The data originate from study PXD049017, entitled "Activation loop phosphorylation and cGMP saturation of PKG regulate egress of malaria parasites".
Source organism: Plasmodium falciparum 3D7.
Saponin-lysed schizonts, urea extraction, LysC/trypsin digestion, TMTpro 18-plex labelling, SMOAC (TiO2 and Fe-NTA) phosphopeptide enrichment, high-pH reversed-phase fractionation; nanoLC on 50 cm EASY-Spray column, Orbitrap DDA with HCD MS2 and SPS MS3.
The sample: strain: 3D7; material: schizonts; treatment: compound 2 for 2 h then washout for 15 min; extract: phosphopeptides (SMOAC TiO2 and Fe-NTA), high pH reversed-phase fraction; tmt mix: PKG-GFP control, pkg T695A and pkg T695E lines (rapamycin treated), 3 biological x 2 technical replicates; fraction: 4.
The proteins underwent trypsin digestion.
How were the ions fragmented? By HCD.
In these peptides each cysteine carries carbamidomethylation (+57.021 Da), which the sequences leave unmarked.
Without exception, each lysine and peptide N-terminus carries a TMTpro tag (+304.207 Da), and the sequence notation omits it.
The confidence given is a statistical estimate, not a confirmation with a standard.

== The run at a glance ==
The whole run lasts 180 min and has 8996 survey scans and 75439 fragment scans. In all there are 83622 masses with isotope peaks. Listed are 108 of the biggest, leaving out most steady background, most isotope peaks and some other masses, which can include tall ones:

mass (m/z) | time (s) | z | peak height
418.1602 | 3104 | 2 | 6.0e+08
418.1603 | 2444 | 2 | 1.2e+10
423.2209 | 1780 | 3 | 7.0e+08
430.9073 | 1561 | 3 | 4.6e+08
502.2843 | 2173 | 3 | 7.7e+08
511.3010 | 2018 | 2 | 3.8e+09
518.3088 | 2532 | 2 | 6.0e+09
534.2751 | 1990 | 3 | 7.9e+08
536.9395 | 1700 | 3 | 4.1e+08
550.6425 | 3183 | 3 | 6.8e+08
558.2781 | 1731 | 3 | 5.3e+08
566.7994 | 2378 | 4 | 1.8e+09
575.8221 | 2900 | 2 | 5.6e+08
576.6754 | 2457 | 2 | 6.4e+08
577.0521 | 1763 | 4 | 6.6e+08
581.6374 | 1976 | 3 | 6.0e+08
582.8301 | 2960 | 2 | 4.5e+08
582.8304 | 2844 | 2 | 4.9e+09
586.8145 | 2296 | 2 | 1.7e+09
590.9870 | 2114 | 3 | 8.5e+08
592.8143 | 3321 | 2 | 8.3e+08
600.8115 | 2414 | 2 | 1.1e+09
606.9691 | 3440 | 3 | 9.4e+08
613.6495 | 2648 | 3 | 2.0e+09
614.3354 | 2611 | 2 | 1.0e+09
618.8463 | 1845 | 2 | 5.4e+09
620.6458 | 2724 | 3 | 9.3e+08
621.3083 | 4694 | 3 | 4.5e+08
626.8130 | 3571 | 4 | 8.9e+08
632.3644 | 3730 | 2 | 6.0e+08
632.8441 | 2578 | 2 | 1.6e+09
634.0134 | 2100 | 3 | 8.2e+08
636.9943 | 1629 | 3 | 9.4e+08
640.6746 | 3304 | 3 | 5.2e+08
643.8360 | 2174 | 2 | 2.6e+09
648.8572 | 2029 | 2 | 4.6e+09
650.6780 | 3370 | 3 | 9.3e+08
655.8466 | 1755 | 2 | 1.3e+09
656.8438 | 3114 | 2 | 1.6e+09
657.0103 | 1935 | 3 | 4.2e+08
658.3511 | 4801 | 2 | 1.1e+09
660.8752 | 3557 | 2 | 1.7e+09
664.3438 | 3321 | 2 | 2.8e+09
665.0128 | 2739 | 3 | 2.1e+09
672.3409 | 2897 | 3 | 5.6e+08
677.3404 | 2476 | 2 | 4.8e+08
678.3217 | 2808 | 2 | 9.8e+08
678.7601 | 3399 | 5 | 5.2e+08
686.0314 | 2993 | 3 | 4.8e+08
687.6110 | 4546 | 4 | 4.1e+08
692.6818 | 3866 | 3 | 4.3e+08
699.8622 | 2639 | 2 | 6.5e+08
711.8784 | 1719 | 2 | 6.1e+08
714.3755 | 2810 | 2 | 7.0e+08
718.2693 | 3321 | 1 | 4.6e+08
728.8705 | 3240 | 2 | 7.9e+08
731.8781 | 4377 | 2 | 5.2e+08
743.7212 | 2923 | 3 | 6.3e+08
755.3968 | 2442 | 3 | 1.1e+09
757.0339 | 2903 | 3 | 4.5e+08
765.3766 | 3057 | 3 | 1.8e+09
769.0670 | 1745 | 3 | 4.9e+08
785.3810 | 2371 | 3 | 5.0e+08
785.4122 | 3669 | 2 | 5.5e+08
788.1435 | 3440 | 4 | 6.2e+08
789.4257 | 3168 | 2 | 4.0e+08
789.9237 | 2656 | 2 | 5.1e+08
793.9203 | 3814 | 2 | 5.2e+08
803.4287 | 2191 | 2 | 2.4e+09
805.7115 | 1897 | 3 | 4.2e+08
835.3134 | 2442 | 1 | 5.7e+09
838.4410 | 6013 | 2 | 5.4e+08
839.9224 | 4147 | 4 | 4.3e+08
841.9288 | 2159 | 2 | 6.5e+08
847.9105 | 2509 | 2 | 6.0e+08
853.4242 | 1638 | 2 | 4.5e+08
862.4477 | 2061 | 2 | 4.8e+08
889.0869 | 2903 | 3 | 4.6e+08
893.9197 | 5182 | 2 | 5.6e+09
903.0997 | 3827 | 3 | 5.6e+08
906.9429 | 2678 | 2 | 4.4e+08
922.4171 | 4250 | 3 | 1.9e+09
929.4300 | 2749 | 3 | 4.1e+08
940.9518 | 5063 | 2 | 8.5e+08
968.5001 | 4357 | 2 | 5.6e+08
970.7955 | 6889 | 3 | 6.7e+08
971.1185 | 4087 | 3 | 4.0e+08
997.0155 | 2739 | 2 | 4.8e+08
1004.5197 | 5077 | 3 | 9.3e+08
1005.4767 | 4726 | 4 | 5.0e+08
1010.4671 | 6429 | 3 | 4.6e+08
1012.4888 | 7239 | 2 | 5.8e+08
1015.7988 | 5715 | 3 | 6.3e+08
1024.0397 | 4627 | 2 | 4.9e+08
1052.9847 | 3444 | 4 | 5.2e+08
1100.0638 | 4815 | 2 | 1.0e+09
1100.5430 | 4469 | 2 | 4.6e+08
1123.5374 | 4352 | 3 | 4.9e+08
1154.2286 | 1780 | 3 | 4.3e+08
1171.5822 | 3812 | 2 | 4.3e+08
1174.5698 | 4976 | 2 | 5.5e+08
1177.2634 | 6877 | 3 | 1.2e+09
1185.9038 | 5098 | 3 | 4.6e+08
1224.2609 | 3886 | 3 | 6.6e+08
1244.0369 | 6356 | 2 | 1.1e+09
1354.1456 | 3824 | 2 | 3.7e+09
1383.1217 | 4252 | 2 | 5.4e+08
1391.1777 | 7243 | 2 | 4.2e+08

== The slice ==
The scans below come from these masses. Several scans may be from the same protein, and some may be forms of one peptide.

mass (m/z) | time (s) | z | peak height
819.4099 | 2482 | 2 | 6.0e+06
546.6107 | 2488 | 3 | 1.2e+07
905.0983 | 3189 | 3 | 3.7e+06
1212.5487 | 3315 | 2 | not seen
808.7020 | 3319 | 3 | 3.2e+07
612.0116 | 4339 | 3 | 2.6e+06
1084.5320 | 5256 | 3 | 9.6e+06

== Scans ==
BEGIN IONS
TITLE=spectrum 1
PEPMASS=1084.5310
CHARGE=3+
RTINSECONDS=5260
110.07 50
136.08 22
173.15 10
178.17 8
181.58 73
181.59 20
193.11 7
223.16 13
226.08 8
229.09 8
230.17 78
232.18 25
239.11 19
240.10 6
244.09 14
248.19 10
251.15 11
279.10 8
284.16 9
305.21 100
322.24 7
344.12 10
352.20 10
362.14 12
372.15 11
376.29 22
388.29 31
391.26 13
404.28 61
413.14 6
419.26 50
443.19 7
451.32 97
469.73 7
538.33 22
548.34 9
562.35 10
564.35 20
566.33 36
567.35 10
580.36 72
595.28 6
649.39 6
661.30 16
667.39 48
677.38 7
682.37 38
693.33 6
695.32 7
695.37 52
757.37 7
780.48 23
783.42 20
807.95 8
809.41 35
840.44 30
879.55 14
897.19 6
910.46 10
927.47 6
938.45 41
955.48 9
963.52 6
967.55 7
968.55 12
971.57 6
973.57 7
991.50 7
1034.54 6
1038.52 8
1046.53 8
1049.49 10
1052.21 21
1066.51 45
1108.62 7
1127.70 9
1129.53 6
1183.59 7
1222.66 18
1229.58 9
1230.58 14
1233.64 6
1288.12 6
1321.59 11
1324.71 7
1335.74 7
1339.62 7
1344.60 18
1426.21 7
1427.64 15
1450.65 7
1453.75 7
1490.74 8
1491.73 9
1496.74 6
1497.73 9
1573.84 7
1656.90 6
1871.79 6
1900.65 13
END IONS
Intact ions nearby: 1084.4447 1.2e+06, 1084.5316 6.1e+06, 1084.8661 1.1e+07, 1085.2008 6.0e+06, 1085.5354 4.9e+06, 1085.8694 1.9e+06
Candidate peptides: {"VYDTGSS[Phospho]NNDQITHINNDVISEK": 0.90, "VYDTGS[Phospho]SNNDQITHINNDVISEK": 0.05}
From: P-type ATPase, putative (PF3D7_0319000, O77368)
Labelled peaks for the first candidate:
110.07 → imm. H
136.08 → imm. Y
305.21 → whole tag
344.12 → NND internal
352.20 → ITH internal
376.29 → a1
404.28 → b1
443.19 → NNDV internal
451.32 → y1
562.35 → y2-H2O
567.35 → b2
580.36 → y2
649.39 → y3-H2O
667.39 → y3
682.37 → b3
780.48 → y4
783.42 → b4
840.44 → b5
879.55 → y5
927.47 → b6
1108.62 → y7
1222.66 → y8
1335.74 → y9
1339.62 → b10-H3PO4
1573.84 → y11

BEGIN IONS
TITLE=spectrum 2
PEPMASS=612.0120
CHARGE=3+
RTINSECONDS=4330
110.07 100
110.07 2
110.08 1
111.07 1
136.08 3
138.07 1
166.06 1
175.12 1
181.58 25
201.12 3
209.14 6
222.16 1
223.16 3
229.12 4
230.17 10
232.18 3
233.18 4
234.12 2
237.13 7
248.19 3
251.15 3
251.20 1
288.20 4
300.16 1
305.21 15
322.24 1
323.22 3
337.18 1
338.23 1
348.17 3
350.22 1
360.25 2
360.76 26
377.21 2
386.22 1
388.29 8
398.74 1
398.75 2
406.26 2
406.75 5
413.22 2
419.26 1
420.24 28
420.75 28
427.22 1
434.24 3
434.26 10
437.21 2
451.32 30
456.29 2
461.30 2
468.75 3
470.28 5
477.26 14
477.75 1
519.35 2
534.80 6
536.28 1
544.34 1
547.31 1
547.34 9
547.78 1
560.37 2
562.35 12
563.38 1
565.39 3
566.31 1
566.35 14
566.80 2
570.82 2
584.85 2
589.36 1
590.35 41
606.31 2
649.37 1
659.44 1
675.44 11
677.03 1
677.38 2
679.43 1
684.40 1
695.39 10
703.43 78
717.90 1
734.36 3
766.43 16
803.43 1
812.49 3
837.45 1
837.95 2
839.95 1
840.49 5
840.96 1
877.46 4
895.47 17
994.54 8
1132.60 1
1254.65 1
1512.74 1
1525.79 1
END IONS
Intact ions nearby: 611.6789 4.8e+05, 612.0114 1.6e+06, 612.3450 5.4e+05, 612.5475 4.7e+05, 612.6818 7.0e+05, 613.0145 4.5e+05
Candidate peptides: not identified

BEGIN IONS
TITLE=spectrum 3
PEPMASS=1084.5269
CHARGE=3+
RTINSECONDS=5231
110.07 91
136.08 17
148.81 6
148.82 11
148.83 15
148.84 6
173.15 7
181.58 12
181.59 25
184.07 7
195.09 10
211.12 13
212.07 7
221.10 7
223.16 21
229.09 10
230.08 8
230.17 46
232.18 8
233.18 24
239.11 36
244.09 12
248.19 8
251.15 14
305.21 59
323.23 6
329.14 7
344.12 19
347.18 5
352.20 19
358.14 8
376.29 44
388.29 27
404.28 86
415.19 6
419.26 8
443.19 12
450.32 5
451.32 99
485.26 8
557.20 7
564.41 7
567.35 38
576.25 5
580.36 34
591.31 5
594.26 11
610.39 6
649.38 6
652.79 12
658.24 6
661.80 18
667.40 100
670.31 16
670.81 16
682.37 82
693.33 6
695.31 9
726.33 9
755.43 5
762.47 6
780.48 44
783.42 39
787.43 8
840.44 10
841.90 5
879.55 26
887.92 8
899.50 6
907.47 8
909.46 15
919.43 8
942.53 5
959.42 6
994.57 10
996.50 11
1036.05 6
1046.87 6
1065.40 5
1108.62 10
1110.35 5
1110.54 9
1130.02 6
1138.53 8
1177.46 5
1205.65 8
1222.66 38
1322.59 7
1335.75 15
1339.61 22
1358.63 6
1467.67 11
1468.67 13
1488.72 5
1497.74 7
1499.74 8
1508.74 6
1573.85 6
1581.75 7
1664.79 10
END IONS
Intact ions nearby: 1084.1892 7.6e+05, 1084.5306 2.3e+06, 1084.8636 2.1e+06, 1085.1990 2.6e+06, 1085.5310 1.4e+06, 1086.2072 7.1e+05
Same precursor as scan 1 and at about the same time. A modification may sit on another residue here, which would move the fragments between the two sites. Recurring here: that scan's y2, y3, y4, y5, y7, y8, y9 and y11.
Candidate peptides: {"VYDTGS[Phospho]SNNDQITHINNDVISEK": 0.65, "VYDTGSS[Phospho]NNDQITHINNDVISEK": 0.30}
From: P-type ATPase, putative (PF3D7_0319000, O77368)
Labelled peaks for the first candidate:
110.07 → imm. H
136.08 → imm. Y
211.12 → TH-CO internal
221.10 → TH-H2O internal
223.16 → HI-CO internal
229.09 → NN internal
230.08 → ND internal
239.11 → TH internal
244.09 → DQ internal
251.15 → HI internal
305.21 → whole tag
329.14 → NDV internal
344.12 → NND internal
352.20 → ITH internal
358.14 → NDQ internal
376.29 → a1
404.28 → b1
443.19 → NNDV internal
451.32 → y1
567.35 → b2
580.36 → y2
649.38 → y3-H2O
667.40 → y3
682.37 → b3
755.43 → a4
762.47 → y4-H2O
780.48 → y4
783.42 → b4
787.43 → y11^2+
840.44 → b5
879.55 → y5
909.46 → b6-H3PO4
994.57 → y6
996.50 → b7-H3PO4
1108.62 → y7
1110.54 → b8-H3PO4
1205.65 → y8-NH3
1222.66 → y8
1335.75 → y9
1339.61 → b10-H3PO4
1467.67 → b11-H3PO4
1468.67 → b11-H3PO4 13C
1573.85 → y11

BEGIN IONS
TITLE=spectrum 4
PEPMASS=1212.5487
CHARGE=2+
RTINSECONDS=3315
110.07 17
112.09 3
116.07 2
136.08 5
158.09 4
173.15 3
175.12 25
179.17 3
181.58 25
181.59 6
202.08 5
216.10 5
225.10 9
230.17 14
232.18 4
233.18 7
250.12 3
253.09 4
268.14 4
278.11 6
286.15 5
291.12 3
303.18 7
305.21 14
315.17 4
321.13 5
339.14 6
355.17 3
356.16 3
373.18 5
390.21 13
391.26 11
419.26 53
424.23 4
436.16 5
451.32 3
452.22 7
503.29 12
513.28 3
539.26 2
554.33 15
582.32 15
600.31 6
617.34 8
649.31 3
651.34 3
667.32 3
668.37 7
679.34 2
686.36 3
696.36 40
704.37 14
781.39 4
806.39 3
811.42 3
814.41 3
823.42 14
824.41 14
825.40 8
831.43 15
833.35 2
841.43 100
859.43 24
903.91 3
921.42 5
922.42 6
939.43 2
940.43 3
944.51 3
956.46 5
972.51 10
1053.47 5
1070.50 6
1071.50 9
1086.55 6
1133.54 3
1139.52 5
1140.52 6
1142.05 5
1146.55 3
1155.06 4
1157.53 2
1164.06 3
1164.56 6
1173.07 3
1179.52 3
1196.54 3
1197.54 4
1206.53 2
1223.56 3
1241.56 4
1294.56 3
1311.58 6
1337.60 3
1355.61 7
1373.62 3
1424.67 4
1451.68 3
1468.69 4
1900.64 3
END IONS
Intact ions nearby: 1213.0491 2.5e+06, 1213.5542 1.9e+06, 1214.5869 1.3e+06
Candidate peptides: {"NYNYLNT[Phospho]SNDHSNLSQR": 0.60, "NYNYLNTS[Phospho]NDHSNLSQR": 0.40}
From: Uncharacterized protein (PF3D7_0514900, Q8I3V9)
Labelled peaks for the first candidate:
110.07 → imm. H
112.09 → imm. R-NH3
136.08 → imm. Y
158.09 → y1-NH3
175.12 → y1
202.08 → SN internal
216.10 → SQ internal
225.10 → HS internal
250.12 → YN-CO internal
253.09 → DH internal
278.11 → YN internal
286.15 → y2-NH3
303.18 → y2
305.21 → whole tag
315.17 → SNL internal
321.13 → HSN-H2O internal
339.14 → HSN internal
373.18 → y3-NH3
390.21 → y3
391.26 → a1
419.26 → b1
452.22 → HSNL internal
503.29 → y4
554.33 → a2
582.32 → b2
600.31 → y5-NH3
617.34 → y5
668.37 → a3
679.34 → b3-NH3
686.36 → y6-H2O
696.36 → b3
704.37 → y6
823.42 → y7-H2O
831.43 → a4
841.43 → y7
859.43 → b4
939.43 → y8-NH3
940.43 → y8-NH3 13C
944.51 → a5
956.46 → y8
972.51 → b5
1053.47 → y9-NH3
1070.50 → y9
1071.50 → y9 13C
1086.55 → b6
1139.52 → y10-H2O
1140.52 → y10-H2O 13C
1157.53 → y10

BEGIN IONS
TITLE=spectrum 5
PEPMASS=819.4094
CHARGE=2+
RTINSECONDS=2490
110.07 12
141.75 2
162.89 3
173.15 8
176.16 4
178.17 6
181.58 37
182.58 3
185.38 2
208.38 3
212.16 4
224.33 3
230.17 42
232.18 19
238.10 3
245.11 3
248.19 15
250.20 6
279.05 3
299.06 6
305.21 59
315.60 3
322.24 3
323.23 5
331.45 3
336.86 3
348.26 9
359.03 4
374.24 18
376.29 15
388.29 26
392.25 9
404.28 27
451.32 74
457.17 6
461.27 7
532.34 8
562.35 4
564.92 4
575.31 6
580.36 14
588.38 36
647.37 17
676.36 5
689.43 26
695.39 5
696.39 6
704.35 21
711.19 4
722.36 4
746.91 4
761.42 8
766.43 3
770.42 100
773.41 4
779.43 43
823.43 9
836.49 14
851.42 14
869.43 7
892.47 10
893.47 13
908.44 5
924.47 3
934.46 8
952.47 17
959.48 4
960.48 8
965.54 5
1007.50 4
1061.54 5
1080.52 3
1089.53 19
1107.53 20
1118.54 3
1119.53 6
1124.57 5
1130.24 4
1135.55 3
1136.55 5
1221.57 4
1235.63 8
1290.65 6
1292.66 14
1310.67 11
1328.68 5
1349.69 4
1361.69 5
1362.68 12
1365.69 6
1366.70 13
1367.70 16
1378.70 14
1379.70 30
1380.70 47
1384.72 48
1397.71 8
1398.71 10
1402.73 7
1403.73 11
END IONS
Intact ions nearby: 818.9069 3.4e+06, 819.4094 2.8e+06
Candidate peptides: {"SS[Phospho]NEFTHK": 0.80, "S[Phospho]SNEFTHK": 0.15}
From: P-type ATPase, putative (PF3D7_0319000, O77368)
Labelled peaks for the first candidate:
110.07 → imm. H
305.21 → whole tag
392.25 → b1
451.32 → y1
461.27 → b2-H3PO4
575.31 → b3-H3PO4
588.38 → y2
689.43 → y3
704.35 → b4-H3PO4
770.42 → precursor-H3PO4^2+
836.49 → y4
851.42 → b5-H3PO4
952.47 → b6-H3PO4
965.54 → y5
1089.53 → b7-H3PO4

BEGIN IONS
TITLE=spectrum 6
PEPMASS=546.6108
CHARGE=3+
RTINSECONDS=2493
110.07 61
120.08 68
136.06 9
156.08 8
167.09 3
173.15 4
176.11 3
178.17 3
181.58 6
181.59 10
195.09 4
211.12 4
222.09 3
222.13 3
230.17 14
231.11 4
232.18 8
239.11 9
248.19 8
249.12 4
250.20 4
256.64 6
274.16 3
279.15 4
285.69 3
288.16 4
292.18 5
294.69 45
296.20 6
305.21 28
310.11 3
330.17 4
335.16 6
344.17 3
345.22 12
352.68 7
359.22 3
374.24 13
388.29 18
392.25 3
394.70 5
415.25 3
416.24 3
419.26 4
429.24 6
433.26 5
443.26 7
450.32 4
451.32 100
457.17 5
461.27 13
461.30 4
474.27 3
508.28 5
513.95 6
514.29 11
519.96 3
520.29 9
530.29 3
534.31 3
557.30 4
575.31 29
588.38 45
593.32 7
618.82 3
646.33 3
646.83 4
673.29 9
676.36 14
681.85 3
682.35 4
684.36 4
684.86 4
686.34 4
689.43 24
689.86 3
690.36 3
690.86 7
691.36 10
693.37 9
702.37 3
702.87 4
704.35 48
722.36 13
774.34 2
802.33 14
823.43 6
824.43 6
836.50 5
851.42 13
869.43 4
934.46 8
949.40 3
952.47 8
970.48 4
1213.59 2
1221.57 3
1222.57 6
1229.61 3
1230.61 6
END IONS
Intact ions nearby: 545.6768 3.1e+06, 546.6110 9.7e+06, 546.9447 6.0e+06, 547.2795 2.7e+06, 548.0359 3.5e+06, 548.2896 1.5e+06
Candidate peptides: {"SS[Phospho]NEFTHK": 0.75, "S[Phospho]SNEFTHK": 0.25}
From: P-type ATPase, putative (PF3D7_0319000, O77368)
Labelled peaks for the first candidate:
110.07 → imm. H
120.08 → imm. F
211.12 → TH-CO internal
231.11 → FT-H2O internal
239.11 → TH internal
249.12 → FT internal
294.69 → y2^2+
305.21 → whole tag
345.22 → y3^2+
392.25 → b1
451.32 → y1
461.27 → b2-H3PO4
474.27 → y5-H2O^2+
513.95 → precursor-H3PO4^3+
575.31 → b3-H3PO4
588.38 → y2
673.29 → b3
689.43 → y3
704.35 → b4-H3PO4
774.34 → a4
802.33 → b4
836.50 → y4
851.42 → b5-H3PO4
949.40 → b5
952.47 → b6-H3PO4

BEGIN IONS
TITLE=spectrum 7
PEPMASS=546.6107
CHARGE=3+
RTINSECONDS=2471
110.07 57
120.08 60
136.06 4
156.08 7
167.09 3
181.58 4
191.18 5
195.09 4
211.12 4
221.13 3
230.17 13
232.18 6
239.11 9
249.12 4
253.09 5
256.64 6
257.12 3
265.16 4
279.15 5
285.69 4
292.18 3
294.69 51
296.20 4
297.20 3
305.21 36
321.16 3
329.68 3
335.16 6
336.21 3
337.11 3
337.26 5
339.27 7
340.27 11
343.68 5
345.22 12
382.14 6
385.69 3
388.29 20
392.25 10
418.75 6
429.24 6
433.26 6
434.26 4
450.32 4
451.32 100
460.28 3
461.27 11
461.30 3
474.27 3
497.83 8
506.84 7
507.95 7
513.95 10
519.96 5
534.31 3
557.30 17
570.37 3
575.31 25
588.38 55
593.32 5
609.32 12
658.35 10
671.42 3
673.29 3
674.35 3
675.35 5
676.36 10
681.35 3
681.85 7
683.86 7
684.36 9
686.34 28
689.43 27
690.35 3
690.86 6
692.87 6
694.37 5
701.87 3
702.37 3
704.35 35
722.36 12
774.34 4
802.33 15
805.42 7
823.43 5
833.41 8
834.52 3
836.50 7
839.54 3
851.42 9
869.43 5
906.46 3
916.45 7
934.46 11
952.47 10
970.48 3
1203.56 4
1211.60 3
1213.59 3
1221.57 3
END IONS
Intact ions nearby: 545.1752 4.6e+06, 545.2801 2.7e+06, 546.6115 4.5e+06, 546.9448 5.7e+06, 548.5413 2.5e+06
Candidate peptides: {"SS[Phospho]NEFTHK": 0.95}
From: P-type ATPase, putative (PF3D7_0319000, O77368)
Labelled peaks:
110.07 → imm. H
120.08 → imm. F
211.12 → TH-CO internal
221.13 → FT-CO internal
239.11 → TH internal
249.12 → FT internal
294.69 → y2^2+
305.21 → whole tag
336.21 → y3-H2O^2+
345.22 → y3^2+
392.25 → b1
418.75 → y4^2+
451.32 → y1
461.27 → b2-H3PO4
474.27 → y5-H2O^2+
513.95 → precursor-H3PO4^3+
570.37 → y2-H2O
575.31 → b3-H3PO4
588.38 → y2
671.42 → y3-H2O
673.29 → b3
689.43 → y3
704.35 → b4-H3PO4
774.34 → a4
802.33 → b4
836.50 → y4
851.42 → b5-H3PO4
952.47 → b6-H3PO4

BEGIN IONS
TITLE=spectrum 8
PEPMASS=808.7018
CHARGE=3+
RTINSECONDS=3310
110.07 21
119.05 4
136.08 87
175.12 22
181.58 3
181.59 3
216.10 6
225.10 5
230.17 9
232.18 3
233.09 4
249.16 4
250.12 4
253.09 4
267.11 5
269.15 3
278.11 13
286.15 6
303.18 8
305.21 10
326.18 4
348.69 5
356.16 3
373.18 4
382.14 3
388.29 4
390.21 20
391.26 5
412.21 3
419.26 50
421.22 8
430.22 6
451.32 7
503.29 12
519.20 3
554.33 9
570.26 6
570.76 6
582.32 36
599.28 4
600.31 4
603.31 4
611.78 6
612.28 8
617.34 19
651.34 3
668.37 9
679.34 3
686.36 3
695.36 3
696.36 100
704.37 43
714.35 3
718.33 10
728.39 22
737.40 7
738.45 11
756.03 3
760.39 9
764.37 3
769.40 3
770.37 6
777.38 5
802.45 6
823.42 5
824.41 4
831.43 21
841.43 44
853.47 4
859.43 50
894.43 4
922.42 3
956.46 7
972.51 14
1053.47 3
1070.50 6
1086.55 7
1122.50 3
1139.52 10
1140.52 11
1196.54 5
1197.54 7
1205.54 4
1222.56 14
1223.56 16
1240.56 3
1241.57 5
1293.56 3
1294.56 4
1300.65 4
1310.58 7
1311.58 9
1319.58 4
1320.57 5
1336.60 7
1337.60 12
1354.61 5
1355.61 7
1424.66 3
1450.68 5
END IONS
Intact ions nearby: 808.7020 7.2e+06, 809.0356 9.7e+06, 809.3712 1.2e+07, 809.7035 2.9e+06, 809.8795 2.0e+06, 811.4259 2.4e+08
Candidate peptides: {"NYNYLNTS[Phospho]NDHSNLSQR": 0.98}
From: Uncharacterized protein (PF3D7_0514900, Q8I3V9)
Labelled peaks:
110.07 → imm. H
136.08 → imm. Y
175.12 → y1
216.10 → NT internal
225.10 → HS internal
250.12 → YN-CO internal
253.09 → DH internal
278.11 → YN internal
286.15 → y2-NH3
303.18 → y2
305.21 → whole tag
373.18 → y3-NH3
390.21 → y3
391.26 → a1
412.21 → y7-H2O^2+
419.26 → b1
421.22 → y7^2+
503.29 → y4
554.33 → a2
570.26 → y10-H3PO4^2+
570.76 → y10-H3PO4^2+ 13C
582.32 → b2
600.31 → y5-NH3
617.34 → y5
668.37 → a3
679.34 → b3-NH3
686.36 → y6-H2O
696.36 → b3
704.37 → y6
823.42 → y7-H2O
824.41 → y7-NH3
831.43 → a4
841.43 → y7
859.43 → b4
956.46 → y8
972.51 → b5
1053.47 → y9-NH3
1070.50 → y9
1086.55 → b6
1139.52 → y10-H3PO4
1140.52 → y10-H3PO4 13C
1240.56 → y11-H3PO4
1241.57 → y11-H3PO4 13C
1336.60 → b8-H2O
1354.61 → b8
1355.61 → b8 13C

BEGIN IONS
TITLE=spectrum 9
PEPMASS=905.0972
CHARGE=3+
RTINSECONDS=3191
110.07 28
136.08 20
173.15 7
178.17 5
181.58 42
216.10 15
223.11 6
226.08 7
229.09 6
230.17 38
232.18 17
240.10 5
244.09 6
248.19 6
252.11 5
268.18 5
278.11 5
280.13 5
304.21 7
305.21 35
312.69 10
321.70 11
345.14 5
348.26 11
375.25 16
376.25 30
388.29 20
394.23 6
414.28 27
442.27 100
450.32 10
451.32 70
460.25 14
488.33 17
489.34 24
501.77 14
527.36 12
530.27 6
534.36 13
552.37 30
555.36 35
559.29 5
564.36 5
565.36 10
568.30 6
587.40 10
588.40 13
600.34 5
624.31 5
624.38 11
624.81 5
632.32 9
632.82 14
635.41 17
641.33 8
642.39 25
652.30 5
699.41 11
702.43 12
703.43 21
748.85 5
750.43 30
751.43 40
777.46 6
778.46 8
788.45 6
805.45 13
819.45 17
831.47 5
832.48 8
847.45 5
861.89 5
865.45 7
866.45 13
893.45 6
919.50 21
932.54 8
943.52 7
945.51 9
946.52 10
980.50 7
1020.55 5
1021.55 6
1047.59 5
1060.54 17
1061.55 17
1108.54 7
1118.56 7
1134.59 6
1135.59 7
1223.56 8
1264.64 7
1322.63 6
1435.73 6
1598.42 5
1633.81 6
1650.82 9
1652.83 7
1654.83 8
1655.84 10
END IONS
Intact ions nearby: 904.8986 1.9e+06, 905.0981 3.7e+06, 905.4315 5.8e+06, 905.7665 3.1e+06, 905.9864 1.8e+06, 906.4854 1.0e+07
Candidate peptides: {"HISYNTNEQNNLS[Phospho]DM[Oxidation]TK": 0.98}
From: P-type ATPase, putative (PF3D7_0319000, O77368)
Labelled peaks:
110.07 → imm. H
136.08 → imm. Y
305.21 → whole tag
312.69 → b3-H2O^2+
321.70 → b3^2+
345.14 → TNE internal
394.23 → b4-H2O^2+
414.28 → a1
442.27 → b1
451.32 → y1
460.25 → b5^2+
501.77 → b6-H2O^2+
527.36 → a2
534.36 → y2-H2O
552.37 → y2
555.36 → b2
624.38 → b3-H2O
632.32 → b8^2+
635.41 → y3-CH4SO
642.39 → b3
699.41 → y3
777.46 → a4
805.45 → b4
919.50 → b5
1020.55 → b6
1021.55 → b6 13C
1134.59 → b7
1135.59 → b7 13C

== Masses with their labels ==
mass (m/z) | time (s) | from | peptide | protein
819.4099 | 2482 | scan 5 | SS[Phospho]NEFTHK (site uncertain) | P-type ATPase, putative (O77368)
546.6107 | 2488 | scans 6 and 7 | SS[Phospho]NEFTHK | P-type ATPase, putative (O77368)
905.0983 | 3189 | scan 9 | HISYNTNEQNNLS[Phospho]DM[Oxidation]TK | P-type ATPase, putative (O77368)
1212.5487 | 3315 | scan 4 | NYNYLNT[Phospho]SNDHSNLSQR (site uncertain) | Uncharacterized protein (Q8I3V9)
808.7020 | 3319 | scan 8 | NYNYLNTS[Phospho]NDHSNLSQR | Uncharacterized protein (Q8I3V9)
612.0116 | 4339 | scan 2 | no label | -
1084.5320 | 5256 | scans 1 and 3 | VYDTGSS[Phospho]NNDQITHINNDVISEK (site uncertain) | P-type ATPase, putative (O77368)

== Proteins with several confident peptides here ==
- Scans 1, 3, 5, 6, 7 and 9: 3 peptides of P-type ATPase, putative (PF3D7_0319000, O77368). These scans cover residues 299-315, 381-403 and 1816-1823 of its 1864 residues.